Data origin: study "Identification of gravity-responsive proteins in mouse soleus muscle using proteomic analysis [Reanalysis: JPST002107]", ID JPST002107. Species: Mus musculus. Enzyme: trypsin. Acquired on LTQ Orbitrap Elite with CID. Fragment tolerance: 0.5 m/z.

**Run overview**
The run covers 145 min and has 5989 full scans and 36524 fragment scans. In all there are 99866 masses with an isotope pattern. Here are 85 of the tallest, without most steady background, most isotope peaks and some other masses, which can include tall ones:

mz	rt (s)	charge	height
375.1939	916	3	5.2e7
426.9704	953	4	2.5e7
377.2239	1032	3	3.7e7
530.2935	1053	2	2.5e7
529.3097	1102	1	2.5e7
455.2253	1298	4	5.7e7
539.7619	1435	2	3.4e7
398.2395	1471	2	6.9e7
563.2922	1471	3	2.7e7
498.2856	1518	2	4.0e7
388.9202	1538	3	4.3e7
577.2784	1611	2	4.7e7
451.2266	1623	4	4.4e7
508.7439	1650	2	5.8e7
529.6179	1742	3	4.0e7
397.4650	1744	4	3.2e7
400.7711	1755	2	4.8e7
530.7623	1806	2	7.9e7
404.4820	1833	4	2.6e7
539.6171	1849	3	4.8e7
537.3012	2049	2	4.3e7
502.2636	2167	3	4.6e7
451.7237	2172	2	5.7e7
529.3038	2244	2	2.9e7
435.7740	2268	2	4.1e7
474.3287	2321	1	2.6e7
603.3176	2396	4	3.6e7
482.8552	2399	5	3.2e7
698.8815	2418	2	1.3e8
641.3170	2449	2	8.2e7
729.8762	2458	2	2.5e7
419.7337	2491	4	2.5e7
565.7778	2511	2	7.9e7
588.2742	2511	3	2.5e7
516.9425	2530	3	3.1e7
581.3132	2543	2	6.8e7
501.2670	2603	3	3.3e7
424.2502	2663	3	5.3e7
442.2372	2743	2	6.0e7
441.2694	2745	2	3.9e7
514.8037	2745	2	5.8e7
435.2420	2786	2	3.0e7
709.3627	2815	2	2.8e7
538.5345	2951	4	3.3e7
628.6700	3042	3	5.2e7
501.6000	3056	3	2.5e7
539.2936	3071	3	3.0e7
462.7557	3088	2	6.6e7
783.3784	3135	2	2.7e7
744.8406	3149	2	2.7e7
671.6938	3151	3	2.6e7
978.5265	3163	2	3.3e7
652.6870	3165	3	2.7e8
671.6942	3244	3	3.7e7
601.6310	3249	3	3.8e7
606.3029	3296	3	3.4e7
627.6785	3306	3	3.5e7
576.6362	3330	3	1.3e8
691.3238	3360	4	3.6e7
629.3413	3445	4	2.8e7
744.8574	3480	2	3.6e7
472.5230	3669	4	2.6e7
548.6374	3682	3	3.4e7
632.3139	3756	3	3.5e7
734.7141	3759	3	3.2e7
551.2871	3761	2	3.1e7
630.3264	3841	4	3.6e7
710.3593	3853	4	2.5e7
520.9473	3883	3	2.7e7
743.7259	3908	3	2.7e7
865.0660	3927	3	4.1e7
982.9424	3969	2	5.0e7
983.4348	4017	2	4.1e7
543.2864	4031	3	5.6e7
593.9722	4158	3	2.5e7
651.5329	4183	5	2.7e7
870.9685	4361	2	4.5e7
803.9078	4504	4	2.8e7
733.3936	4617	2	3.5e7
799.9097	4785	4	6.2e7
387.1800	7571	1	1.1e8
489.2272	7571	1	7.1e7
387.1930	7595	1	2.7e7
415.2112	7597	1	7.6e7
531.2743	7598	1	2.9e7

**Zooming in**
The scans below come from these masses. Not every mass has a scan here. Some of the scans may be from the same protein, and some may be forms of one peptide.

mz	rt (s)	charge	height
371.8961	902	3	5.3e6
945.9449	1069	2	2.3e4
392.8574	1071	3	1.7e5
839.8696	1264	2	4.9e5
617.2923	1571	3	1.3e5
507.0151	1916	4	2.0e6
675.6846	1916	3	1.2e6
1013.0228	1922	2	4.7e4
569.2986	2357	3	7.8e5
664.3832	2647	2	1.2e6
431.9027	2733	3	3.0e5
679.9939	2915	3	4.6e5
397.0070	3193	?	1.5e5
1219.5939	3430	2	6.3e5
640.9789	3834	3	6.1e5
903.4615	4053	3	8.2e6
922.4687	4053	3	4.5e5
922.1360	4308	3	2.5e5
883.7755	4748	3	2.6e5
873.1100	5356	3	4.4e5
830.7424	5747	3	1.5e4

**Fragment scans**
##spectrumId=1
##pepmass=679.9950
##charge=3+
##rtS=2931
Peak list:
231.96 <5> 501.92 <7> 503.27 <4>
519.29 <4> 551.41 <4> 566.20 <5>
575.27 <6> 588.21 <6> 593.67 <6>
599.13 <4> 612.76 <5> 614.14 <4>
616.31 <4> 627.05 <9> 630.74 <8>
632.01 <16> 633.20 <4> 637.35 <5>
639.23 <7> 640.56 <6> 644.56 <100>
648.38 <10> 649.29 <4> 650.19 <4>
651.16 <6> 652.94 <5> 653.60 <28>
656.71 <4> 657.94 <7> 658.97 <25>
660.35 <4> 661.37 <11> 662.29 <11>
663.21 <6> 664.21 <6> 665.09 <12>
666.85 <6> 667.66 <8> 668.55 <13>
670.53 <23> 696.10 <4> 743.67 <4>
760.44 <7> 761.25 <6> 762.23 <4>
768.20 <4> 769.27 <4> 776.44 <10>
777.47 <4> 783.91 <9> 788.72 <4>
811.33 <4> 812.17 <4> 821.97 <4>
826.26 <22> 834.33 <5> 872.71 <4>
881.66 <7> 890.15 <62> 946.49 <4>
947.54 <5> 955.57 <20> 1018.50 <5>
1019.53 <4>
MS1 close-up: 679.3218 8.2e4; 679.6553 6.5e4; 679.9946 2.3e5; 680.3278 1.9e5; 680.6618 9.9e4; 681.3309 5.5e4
Explained peaks: 519.29 = y4 | 648.38 = y5 +E | 776.44 = y6 +Q | 1018.50 = y8 +EL | 955.57 = y15^2 | 503.27 = b4 | 632.01 = b10^2 | 826.26 = y13^2 or b13^2 | 890.15 = y14^2 or b14^2 | 649.29 = y5 isotope | 777.47 = y6 isotope | 1019.53 = y8 isotope
Rank 1: (cam)-AMKDEEKMELQEMQLK
Reliability: 80%
Lower-ranked matches: none
Protein: Tropomyosin beta chain (Tpm2, P58774), if the peptide is right

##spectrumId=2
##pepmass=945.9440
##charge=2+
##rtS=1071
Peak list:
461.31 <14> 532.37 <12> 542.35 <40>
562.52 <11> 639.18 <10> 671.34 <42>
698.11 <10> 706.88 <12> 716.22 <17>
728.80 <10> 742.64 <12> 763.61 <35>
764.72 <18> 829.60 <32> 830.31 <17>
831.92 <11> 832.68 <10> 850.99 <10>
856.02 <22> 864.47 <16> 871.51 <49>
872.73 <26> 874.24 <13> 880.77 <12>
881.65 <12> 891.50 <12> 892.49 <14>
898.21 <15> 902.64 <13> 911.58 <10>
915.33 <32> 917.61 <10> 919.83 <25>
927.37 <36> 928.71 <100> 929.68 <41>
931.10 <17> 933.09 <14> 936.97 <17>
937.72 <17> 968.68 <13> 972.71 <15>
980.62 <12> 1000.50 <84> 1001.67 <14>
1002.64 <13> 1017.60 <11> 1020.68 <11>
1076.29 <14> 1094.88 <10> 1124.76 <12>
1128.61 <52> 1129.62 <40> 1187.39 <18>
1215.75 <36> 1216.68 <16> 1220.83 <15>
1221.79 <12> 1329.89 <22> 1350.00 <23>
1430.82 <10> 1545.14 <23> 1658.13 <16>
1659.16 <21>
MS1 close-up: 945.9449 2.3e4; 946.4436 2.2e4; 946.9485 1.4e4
Explained peaks: 461.31 = y4 | 562.52 = y5 +T | 763.61 = y7 +SN | 891.50 = y8 +Q | 1020.68 = y9 +E | 1220.83 = y11 +AE | 1350.00 = y12 +E | 542.35 = b4 | 671.34 = b5 +E | 742.64 = b6 +A | 871.51 = b7 +E | 1000.50 = b8 +E | 1128.61 = b9 +Q | 1215.75 = b10 +S | 1329.89 = b11 +N | 1430.82 = b12 +T | 829.60 = b14^2 +NL | 936.97 = prec-H2O^2 | 764.72 = y7 isotope | 1001.67 = b8 isotope | 1129.62 = b9 isotope | 1216.68 = b10 isotope | 1221.79 = y11 isotope
Rank 1: (cam)-RQAEEAEEQSNTNLSK
Reliability: 50%
Lower-ranked matches: RQAE(cam)EAEEQSNTNLSK (prob. 15%)
Same sequence; the site is what is uncertain.
Protein: Myosin-2 (Myh2, G3UW82), if the peptide is right

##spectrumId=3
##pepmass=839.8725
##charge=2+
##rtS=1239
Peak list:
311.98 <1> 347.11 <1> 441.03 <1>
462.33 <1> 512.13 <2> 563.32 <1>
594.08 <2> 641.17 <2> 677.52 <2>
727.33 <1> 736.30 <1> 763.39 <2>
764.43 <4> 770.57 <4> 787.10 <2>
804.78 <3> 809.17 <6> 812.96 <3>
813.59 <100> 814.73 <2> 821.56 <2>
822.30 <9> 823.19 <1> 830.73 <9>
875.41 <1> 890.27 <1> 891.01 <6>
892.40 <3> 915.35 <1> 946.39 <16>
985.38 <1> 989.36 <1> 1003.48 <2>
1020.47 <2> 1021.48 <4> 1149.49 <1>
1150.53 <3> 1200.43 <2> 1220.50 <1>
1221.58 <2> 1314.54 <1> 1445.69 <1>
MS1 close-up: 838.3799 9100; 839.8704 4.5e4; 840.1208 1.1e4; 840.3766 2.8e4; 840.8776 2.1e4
Explained peaks: 563.32 = y5 | 764.43 = y7 +SN | 892.40 = y8 +Q | 1021.48 = y9 +E | 1150.53 = y10 +E | 1221.58 = y11 +A | 915.35 = b8 | 1314.54 = b12-H2O | 830.73 = prec-H2O^2
Rank 1: QAEEAEEQSNTN(deam)LSK
Reliability: 98%
Lower-ranked matches: none
Protein: Myosin-2 (Myh2, G3UW82)

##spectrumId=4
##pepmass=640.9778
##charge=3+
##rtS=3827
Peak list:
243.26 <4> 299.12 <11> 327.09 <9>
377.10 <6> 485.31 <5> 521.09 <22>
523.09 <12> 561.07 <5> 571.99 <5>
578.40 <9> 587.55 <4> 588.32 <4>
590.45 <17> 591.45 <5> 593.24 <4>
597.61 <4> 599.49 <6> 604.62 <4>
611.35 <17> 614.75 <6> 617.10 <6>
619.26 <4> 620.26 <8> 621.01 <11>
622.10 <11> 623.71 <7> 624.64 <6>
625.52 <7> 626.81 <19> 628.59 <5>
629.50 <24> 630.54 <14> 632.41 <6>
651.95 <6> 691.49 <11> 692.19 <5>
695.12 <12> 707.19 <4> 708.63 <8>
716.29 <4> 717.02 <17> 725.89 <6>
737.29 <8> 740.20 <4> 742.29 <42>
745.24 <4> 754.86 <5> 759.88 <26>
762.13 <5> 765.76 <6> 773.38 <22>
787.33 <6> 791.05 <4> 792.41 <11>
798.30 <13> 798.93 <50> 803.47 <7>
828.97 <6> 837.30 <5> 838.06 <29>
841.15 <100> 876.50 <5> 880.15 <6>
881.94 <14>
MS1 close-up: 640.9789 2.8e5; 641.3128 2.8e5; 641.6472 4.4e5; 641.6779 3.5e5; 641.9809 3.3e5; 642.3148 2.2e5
Explained peaks: 590.45 = y5 | 803.47 = y7 +NV | 523.09 = y9^2 +LK | 651.95 = y11^2 +EE | 773.38 = y13^2 +LE | 377.10 = b3 +C(cam)SE | 619.26 = b5 +LE | 717.02 = b12^2 | 578.40 = y10-H2O^2 | 591.45 = y5 isotope
Rank 1: C(cam)SELEEELKNVTN(deam)NLK
Reliability: 55%
Lower-ranked matches: C(cam)SELEEELKNVTNN(deam)LK (prob. 40%)
Same sequence; the site is what is uncertain.
Protein: Tropomyosin alpha-3 chain (Tpm3, P21107)

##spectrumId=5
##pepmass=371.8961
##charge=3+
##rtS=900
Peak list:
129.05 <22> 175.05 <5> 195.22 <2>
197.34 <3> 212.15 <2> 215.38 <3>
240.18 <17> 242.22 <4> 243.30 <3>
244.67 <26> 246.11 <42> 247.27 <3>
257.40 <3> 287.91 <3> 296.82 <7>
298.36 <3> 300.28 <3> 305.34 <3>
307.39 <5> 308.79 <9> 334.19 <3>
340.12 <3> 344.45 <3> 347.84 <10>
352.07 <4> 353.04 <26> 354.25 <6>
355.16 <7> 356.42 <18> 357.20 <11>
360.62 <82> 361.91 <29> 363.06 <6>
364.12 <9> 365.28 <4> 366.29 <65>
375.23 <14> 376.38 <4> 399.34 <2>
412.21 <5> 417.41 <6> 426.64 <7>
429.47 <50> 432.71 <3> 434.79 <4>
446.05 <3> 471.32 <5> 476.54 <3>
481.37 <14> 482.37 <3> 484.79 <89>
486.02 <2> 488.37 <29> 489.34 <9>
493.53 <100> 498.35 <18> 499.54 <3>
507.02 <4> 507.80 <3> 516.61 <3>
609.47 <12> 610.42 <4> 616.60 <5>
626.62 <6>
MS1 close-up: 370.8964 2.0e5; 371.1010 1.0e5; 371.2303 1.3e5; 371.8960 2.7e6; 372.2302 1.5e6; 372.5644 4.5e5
Explained peaks: 246.11 = y2 +AR | 375.23 = y3 +E | 488.37 = y4 +L | 244.67 = y4^2 | 308.79 = y5^2 +K | 429.47 = y7^2 +IQ | 493.53 = y8^2 +Q | 129.05 = b2^2 +KQ | 498.35 = b4 +IQ | 240.18 = b2-NH3 | 366.29 = prec-H2O^3 | 376.38 = y3 isotope | 489.34 = y4 isotope | 499.54 = b4 isotope
Rank 1: KQIQKLEAR
Reliability: 50%
Lower-ranked matches: KQLQKLEAR (prob. 50%)
These differ only by I and L, which have the same mass.
Protein: Myosin-2 (Myh2, G3UW82) (or a close relative)

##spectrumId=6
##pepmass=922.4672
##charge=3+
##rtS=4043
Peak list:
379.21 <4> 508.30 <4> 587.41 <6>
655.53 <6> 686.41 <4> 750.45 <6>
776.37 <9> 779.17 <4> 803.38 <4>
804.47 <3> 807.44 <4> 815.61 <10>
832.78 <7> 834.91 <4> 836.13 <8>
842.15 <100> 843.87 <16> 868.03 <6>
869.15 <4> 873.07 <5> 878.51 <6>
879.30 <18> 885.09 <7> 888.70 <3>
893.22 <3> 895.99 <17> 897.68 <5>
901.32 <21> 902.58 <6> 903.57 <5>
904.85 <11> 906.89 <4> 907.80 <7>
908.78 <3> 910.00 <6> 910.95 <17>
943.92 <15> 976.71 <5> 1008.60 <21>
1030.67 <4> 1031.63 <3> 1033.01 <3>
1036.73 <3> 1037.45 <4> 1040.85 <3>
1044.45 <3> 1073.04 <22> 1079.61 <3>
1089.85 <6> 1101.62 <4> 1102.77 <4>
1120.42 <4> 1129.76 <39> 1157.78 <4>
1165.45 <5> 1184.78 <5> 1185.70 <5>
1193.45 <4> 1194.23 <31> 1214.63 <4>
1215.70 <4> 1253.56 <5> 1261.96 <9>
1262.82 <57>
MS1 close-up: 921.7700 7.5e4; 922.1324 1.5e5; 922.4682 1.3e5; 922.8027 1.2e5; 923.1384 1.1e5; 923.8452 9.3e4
Explained peaks: 815.61 = y6 | 902.58 = y7 +S | 843.87 = y14^2 | 943.92 = y16^2 +AE | 1008.60 = y17^2 +E | 1073.04 = y18^2 +E | 1129.76 = y19^2 +L | 1194.23 = y20^2 +E | 1262.82 = y21^2 +H | 842.15 = y21^3 | 379.21 = b3 +IQH | 508.30 = b4 +E | 750.45 = b6 +LE | 1079.61 = b9 +EAE | 868.03 = b15^2
Rank 1: IQHELEEAEERADIAESQVNK(cm)LR
Reliability: 20%
Lower-ranked matches: LQHELEEAEERADIAESQVNK(cm)LR (prob. 20%)
These differ only by I and L, which have the same mass.
Protein: Myosin-2 (Myh2, G3UW82) (or a close relative), if the peptide is right

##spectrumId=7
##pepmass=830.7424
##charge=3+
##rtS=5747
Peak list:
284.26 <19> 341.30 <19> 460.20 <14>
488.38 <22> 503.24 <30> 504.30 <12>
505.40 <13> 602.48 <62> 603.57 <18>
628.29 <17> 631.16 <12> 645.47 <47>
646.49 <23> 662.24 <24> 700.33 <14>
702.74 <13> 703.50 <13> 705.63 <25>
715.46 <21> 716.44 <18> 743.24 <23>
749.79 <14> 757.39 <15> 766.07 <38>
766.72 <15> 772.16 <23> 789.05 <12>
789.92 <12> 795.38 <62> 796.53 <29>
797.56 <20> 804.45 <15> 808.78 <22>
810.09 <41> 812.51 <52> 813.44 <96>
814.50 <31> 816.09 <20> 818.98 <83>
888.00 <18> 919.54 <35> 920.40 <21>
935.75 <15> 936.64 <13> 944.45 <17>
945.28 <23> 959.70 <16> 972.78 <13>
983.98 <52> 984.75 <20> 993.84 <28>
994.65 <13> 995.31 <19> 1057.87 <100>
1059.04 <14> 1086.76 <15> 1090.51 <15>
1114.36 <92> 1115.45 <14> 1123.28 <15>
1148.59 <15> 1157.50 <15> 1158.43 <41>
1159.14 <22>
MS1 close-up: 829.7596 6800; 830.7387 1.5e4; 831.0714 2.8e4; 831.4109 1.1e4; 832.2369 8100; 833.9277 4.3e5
Explained peaks: 503.24 = y4 | 602.48 = y5 +V | 715.46 = y6 +I | 959.70 = y8 +ED | 1090.51 = y9 +M | 645.47 = b5 | 1086.76 = b9 | 766.72 = b13^2 | 945.28 = b16^2 +EDI | 1123.28 = b19^2 +VQE | 1158.43 = b20^2 +A | 1114.36 = b19-H2O^2 | 504.30 = y4 isotope | 603.57 = y5 isotope | 646.49 = b5 isotope
Rank 1: K(cm)LETDISQIQGEMEDIVQEAR
Reliability: 35%
Lower-ranked matches: none
Protein: Myosin-2 (Myh2, G3UW82) (or a close relative), if the peptide is right

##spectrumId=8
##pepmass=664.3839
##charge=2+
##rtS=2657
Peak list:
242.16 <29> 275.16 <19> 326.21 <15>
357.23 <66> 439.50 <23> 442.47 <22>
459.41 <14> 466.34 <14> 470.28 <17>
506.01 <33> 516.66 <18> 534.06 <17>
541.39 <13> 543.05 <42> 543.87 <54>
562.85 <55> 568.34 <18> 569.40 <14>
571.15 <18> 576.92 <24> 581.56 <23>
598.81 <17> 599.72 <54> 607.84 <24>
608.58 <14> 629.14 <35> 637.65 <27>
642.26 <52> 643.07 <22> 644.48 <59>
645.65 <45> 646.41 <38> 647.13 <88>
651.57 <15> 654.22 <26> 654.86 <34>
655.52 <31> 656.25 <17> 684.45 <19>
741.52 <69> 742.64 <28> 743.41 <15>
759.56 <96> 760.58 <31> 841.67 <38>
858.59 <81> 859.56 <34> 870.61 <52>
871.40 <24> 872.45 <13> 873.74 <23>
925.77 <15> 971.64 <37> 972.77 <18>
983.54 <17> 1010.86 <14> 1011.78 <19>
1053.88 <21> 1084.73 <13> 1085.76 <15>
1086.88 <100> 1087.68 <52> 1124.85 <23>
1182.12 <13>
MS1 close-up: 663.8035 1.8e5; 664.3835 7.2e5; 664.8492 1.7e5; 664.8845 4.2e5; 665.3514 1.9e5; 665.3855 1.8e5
Explained peaks: no assignments
Rank 1: none found

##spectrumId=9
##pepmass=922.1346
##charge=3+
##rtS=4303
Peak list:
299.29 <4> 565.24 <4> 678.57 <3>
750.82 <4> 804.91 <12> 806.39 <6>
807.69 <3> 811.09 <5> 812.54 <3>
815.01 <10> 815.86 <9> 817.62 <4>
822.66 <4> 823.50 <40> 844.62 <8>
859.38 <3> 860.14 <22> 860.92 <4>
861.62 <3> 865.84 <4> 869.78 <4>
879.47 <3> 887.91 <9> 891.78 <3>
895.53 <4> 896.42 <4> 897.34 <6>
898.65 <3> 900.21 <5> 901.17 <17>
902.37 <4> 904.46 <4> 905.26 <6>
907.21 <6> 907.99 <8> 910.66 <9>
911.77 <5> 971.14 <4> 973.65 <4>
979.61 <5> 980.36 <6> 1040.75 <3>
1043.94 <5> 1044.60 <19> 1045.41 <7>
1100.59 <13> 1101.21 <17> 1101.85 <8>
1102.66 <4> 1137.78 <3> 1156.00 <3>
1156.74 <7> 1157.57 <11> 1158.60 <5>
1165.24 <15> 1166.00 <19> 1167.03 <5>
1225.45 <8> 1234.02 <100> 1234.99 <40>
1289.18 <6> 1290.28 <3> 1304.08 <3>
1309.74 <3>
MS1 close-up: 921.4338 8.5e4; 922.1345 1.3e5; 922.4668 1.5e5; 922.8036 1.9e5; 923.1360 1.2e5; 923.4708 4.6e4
Explained peaks: 844.62 = y7 | 973.65 = y8 +E | 1044.60 = y9 +A | 1157.57 = y10 +I | 815.01 = y14^2 | 879.47 = y15^2 +E | 1043.94 = y18^2 +EEA | 1100.59 = y19^2 +L | 1165.24 = y20^2 +E | 1234.02 = y21^2 +H | 299.29 = b2 +(cam)-IQ | 565.24 = b4 +HE | 678.57 = b5 +L | 896.42 = b15^2 | 1166.00 = b20-H2O^2 | 887.91 = b15-NH3^2 or b15-H2O^2 | 1045.41 = y9 isotope | 1158.60 = y10 isotope
Rank 1: (cam)-IQHELEEAEERADIAESQVNKLR
Reliability: 35%
Lower-ranked matches: (cam)-LQHELEEAEERADIAESQVNKLR (prob. 35%)
These differ only by I and L, which have the same mass.
Protein: Myosin-2 (Myh2, G3UW82) (or a close relative), if the peptide is right

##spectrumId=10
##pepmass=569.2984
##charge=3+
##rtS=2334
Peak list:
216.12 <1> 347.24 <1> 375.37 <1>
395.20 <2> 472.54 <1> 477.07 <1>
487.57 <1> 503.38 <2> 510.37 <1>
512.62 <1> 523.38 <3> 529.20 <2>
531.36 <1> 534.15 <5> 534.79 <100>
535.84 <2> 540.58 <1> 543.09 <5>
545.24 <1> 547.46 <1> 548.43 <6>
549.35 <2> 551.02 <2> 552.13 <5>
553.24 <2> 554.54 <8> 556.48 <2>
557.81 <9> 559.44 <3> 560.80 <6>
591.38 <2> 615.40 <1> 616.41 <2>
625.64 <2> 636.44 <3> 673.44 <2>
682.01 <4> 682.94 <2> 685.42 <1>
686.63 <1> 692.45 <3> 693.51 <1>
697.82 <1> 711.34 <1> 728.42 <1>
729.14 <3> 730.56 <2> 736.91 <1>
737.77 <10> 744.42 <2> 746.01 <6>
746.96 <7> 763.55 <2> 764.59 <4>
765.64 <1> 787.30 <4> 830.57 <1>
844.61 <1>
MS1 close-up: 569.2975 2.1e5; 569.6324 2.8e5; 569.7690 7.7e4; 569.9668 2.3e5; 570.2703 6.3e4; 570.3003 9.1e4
Explained peaks: 692.45 = y5 | 560.80 = y9^2 | 682.01 = y11^2 +LE | 746.01 = y12^2 +Q | 557.81 = b10^2 | 737.77 = y12-NH3^2 | 693.51 = y5 isotope
Rank 1: SKQLEDELATMQK(cam)K
Reliability: 50%
Lower-ranked matches: SKQLEDELATM(cam)QKK (prob. 20%)
Same sequence; the site is what is uncertain.
Protein: Tropomyosin alpha-3 chain (Tpm3, P21107), if the peptide is right

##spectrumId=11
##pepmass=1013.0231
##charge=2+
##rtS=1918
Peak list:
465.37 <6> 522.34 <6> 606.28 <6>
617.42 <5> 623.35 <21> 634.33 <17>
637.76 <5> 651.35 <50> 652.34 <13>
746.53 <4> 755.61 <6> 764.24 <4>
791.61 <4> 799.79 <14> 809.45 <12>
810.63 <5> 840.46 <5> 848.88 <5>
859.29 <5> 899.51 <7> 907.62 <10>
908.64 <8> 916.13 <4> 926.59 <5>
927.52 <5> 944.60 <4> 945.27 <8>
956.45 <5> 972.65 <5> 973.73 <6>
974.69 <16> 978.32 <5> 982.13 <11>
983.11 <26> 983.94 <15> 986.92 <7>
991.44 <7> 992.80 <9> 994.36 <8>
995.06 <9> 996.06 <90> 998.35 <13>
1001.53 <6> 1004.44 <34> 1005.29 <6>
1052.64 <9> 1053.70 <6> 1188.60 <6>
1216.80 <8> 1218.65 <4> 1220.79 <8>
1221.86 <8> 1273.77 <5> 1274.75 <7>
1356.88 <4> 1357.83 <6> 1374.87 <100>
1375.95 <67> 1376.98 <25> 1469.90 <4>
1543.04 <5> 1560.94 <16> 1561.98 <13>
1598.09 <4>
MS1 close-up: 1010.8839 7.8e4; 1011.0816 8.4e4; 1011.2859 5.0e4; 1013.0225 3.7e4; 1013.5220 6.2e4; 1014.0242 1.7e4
Explained peaks: 809.45 = y9 | 908.64 = y10 +V | 1052.64 = y12 +GS | 1220.79 = y14 +PA | 1374.87 = y16 +PG | 1560.94 = y18 +GE | 859.29 = y19^2 +R | 916.13 = y20^2 +N | 944.60 = y21^2 +G | 465.37 = b4 | 522.34 = b5 +G | 651.35 = b6 +E | 1216.80 = b13 | 1273.77 = b14 +G | 1469.90 = b16 +PV | 799.79 = b18^2 +GA | 791.61 = y9-H2O | 1356.88 = y16-H2O | 1357.83 = y16-NH3 | 1543.04 = y18-H2O | 634.33 = b6-NH3 | 956.45 = b10-NH3 | 623.35 = a6 | 1004.44 = prec-H2O^2 | 652.34 = b6 isotope | 810.63 = y9 isotope | 1053.70 = y12 isotope | 1221.86 = y14 isotope | 1375.95 = y16 isotope | 1561.98 = y18 isotope
Rank 1: HGNRGEPGPAGSVGPVGAVGPR
Reliability: 99%
Lower-ranked matches: none
Protein: Collagen alpha-2(I) chain (Col1a2, Q01149)

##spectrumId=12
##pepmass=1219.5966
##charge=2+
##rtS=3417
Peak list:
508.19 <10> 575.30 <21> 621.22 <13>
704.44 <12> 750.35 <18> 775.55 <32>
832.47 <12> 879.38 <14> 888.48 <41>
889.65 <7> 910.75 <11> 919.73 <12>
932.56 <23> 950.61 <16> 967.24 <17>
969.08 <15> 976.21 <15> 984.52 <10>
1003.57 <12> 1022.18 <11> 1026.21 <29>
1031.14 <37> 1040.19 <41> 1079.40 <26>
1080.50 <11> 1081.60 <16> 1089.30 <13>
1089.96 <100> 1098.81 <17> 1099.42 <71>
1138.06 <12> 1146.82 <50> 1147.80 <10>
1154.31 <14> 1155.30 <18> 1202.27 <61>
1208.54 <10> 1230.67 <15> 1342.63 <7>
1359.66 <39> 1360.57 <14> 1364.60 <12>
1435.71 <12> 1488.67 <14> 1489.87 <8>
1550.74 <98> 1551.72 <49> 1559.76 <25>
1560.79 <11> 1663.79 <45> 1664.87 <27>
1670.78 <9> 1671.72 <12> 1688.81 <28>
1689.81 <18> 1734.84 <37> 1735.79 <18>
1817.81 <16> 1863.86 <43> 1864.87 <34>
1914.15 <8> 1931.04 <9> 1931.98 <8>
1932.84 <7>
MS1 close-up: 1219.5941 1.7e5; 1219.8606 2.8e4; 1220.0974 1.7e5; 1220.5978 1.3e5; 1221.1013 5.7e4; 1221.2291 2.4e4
Explained peaks: 575.30 = y5 | 704.44 = y6 +E | 775.55 = y7 +A | 888.48 = y8 +I | 1003.57 = y9 +D | 1230.67 = y11 +RA | 1359.66 = y12 +E | 1488.67 = y13 +E | 1559.76 = y14 +A | 1688.81 = y15 +E | 1817.81 = y16 +E | 1931.04 = y17 +L | 1099.42 = y19^2 +HE | 508.19 = b4 | 621.22 = b5 +L | 750.35 = b6 +E | 879.38 = b7 +E | 1079.40 = b9 +AE | 1208.54 = b10 +E | 1364.60 = b11 +R | 1435.71 = b12 +A | 1550.74 = b13 +D | 1663.79 = b14 +I | 832.47 = b14^2 | 1734.84 = b15 +A | 1863.86 = b16 +E | 1040.19 = b18^2 +SQ | 1146.82 = b20^2 +VN | 1342.63 = y12-NH3 | 1670.78 = y15-H2O | 1671.72 = y15-NH3 | 932.56 = b16^2 or b8-H2O | 889.65 = y8 isotope | 1080.50 = b9 isotope | 1360.57 = y12 isotope | 1489.87 = y13 isotope | 1551.72 = b13 isotope | 1560.79 = y14 isotope | 1664.87 = b14 isotope | 1689.81 = y15 isotope | 1735.79 = b15 isotope | 1864.87 = b16 isotope | 1931.98 = y17 isotope
Rank 1: IQHELEEAEERADIAESQVNK
Reliability: 50%
Lower-ranked matches: LQHELEEAEERADIAESQVNK (prob. 50%)
These differ only by I and L, which have the same mass.
Protein: Myosin-2 (Myh2, G3UW82) (or a close relative)

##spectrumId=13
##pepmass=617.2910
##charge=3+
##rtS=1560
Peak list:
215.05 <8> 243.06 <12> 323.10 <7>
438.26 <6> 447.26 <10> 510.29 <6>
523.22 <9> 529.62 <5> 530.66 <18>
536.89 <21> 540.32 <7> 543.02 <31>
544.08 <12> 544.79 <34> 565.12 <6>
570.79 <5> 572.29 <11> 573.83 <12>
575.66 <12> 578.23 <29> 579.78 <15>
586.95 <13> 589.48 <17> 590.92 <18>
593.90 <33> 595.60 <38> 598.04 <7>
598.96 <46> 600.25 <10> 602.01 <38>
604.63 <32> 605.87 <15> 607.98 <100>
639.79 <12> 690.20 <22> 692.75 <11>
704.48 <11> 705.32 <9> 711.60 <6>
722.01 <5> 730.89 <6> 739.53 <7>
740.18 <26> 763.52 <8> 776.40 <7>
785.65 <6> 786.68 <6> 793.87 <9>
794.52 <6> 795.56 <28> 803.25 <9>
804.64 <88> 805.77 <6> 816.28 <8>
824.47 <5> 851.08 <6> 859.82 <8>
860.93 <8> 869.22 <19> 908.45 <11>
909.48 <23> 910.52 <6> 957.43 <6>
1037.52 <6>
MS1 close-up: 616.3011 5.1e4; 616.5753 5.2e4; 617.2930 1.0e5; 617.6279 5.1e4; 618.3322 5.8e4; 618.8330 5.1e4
Explained peaks: no assignments
Rank 1: unidentified

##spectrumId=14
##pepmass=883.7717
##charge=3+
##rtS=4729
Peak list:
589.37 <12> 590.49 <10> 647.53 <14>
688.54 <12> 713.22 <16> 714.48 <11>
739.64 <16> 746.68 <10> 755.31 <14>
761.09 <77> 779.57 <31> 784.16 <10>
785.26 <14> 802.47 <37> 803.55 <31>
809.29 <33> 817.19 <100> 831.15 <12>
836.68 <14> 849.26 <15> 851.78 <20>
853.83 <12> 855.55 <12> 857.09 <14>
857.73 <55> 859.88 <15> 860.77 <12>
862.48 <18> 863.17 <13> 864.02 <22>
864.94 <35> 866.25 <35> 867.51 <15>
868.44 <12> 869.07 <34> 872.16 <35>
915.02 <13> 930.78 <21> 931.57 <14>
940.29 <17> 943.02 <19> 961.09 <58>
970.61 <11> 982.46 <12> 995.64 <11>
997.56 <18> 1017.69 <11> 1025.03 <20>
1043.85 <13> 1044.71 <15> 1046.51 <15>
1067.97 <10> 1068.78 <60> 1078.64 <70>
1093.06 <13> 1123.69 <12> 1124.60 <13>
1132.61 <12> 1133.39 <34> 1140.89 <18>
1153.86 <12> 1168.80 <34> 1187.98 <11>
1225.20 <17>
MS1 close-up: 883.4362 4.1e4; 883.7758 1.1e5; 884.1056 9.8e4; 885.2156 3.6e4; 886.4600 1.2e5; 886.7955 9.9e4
Explained peaks: 589.37 = y5 | 688.54 = y6 +V | 1044.71 = y9 +LKN(deam) | 961.09 = y16^2 | 1025.03 = y17^2 +K | 1068.78 = y18^2 +S | 1133.39 = y19^2 +E | 1168.80 = y20^2 +A | 779.57 = y20^3 | 1225.20 = y21^2 +L | 817.19 = y21^3 | 859.88 = b15^2
Rank 1: AELAESKC(cam)SELEEELKN(deam)VTNNLK
Reliability: 50%
Lower-ranked matches: AELAESKC(cam)SELEEELKNVTN(deam)NLK (prob. 20%); AELAESKC(cam)SELEEELKNVTNN(deam)LK (prob. 15%)
Same sequence; the site is what is uncertain.
Protein: Tropomyosin alpha-3 chain (Tpm3, P21107)

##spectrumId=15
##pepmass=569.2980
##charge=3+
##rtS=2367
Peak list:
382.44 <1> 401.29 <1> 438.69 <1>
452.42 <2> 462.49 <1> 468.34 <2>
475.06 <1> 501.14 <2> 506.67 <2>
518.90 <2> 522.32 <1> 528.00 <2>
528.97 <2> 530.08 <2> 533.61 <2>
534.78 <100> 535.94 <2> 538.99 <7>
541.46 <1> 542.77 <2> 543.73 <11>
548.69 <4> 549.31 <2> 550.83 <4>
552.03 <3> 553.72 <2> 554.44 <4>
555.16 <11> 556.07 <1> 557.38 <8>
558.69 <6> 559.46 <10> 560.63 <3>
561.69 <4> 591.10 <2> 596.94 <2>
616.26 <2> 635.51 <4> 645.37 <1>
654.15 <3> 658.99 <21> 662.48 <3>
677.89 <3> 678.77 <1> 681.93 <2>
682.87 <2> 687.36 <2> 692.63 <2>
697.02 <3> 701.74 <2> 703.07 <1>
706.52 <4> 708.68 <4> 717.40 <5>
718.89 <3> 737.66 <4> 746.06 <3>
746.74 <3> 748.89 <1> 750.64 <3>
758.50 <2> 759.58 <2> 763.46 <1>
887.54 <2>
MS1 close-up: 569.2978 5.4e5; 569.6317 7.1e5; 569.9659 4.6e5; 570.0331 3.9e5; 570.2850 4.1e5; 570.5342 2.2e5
Explained peaks: no assignments
Rank 1: no confident match

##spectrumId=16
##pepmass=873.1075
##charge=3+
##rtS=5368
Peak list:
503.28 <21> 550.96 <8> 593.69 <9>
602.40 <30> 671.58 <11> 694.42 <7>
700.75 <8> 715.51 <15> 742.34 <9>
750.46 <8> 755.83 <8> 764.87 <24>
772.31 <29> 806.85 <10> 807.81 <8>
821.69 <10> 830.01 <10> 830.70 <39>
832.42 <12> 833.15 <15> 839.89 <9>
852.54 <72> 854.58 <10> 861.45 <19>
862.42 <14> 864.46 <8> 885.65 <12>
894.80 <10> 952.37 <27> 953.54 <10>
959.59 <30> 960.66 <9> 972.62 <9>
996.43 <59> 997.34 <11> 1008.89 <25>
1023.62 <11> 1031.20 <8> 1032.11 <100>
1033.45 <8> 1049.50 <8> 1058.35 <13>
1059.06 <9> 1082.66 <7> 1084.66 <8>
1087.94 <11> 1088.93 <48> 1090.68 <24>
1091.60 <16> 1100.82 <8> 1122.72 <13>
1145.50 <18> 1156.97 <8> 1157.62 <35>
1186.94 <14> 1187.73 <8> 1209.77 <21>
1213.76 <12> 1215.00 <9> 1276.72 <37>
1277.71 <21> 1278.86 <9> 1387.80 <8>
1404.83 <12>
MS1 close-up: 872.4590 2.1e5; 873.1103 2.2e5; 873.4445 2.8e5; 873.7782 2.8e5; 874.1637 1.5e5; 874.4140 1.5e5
Explained peaks: 503.28 = y4 | 602.40 = y5 +V | 715.51 = y6 +I | 830.70 = y7 +D | 959.59 = y8 +E | 1090.68 = y9 +M | 1276.72 = y11 +GE | 1404.83 = y12 +Q | 972.62 = b8 | 1100.82 = b9 +Q | 550.96 = b9^2 | 1213.76 = b10 +I | 671.58 = b11^2 +Q | 764.87 = b13^2 +GE | 830.01 = b14^2 +M | 894.80 = b15^2 +E | 952.37 = b16^2 +D | 1008.89 = b17^2 +I | 1058.35 = b18^2 +V | 1186.94 = b20^2 +QE | 1082.66 = b9-H2O | 885.65 = b7 or b15-H2O^2 | 960.66 = y8 isotope | 1091.60 = y9 isotope | 1277.71 = y11 isotope
Rank 1: (cam)-KKLETDISQIQGEMEDIVQEAR
Reliability: 25%
Lower-ranked matches: KK(cam)LETDISQIQGEMEDIVQEAR (prob. 20%); K(cam)KLETDISQIQGEMEDIVQEAR (prob. 15%); KKLE(cam)TDISQIQGEMEDIVQEAR (prob. 5%)
Same sequence; the site is what is uncertain.
Protein: Myosin-2 (Myh2, G3UW82) (or a close relative), if the peptide is right

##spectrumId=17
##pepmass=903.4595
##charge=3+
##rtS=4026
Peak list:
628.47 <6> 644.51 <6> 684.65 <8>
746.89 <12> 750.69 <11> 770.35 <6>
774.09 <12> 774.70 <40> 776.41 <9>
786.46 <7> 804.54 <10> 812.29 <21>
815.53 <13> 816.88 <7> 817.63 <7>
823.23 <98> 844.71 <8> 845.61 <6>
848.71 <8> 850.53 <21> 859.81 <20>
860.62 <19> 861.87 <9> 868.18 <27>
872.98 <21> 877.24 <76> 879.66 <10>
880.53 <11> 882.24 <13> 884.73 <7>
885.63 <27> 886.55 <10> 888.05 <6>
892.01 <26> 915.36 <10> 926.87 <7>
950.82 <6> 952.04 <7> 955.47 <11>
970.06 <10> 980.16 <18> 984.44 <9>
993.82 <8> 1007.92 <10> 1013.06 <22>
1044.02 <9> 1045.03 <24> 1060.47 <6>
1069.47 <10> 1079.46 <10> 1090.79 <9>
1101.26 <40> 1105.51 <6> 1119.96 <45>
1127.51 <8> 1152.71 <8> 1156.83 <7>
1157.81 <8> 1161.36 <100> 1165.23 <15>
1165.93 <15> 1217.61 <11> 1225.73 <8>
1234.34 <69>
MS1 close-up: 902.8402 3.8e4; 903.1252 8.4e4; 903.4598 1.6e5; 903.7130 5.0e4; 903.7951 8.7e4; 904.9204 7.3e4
Explained peaks: 1157.81 = y10 | 815.53 = y14^2 | 980.16 = y17^2 +EAE | 1101.26 = y19^2 +LE | 1165.93 = y20^2 +E | 1234.34 = y21^2 +H | 823.23 = y21^3 | 1079.46 = b9 | 776.41 = b13^2
Rank 1: IQHELEEAEER(cit)ADIAESQVNKLR
Reliability: 40%
Lower-ranked matches: LQHELEEAEER(cit)ADIAESQVNKLR (prob. 40%)
These differ only by I and L, which have the same mass.
Protein: Myosin-2 (Myh2, G3UW82) (or a close relative), if the peptide is right

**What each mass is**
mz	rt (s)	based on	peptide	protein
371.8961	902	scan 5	KQIQKLEAR (I or L uncertain)	Myh2 (or a close relative)
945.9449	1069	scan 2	(cam)-RQAEEAEEQSNTNLSK (uncertain)	Myh2, if the peptide is right
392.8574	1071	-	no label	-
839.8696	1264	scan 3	QAEEAEEQSNTN(deam)LSK	Myh2
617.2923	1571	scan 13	no label	-
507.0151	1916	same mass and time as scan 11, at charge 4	HGNRGEPGPAGSVGPVGAVGPR	Col1a2
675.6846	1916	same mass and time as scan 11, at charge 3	HGNRGEPGPAGSVGPVGAVGPR	Col1a2
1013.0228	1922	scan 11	HGNRGEPGPAGSVGPVGAVGPR	Col1a2
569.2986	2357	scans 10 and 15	SKQLEDELATMQK(cam)K (only a guess)	Tpm3, if the peptide is right
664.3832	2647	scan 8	no label	-
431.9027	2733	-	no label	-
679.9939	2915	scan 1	(cam)-AMKDEEKMELQEMQLK (uncertain)	Tpm2, if the peptide is right
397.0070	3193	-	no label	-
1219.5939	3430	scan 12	IQHELEEAEERADIAESQVNK (I or L uncertain)	Myh2 (or a close relative)
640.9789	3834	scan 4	C(cam)SELEEELKNVTN(deam)NLK (site uncertain)	Tpm3
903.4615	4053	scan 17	IQHELEEAEER(cit)ADIAESQVNKLR (only a guess)	Myh2 (or a close relative), if the peptide is right
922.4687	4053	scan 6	IQHELEEAEERADIAESQVNK(cm)LR (only a guess)	Myh2 (or a close relative), if the peptide is right
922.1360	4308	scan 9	(cam)-IQHELEEAEERADIAESQVNKLR (only a guess)	Myh2 (or a close relative), if the peptide is right
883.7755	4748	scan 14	AELAESKC(cam)SELEEELKN(deam)VTNNLK (site uncertain)	Tpm3
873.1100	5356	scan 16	(cam)-KKLETDISQIQGEMEDIVQEAR (only a guess)	Myh2 (or a close relative), if the peptide is right
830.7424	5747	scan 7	K(cm)LETDISQIQGEMEDIVQEAR (only a guess)	Myh2 (or a close relative), if the peptide is right

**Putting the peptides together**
- Scans 3, 5 and 12: 3 peptides of Myosin-2 (Myh2, G3UW82). These scans cover residues 1817-1825, 1888-1902 and 1906-1926 of its 1942 residues. 2 of the peptides could also come from a close relative. Scans 2, 6, 7, 9, 16 and 17 may belong here too.
- Scans 4 and 14: 2 peptides of Tropomyosin alpha-3 chain (Tpm3, P21107). These scans cover residues 184-206 of its 285 residues. Scan 10 may belong here too.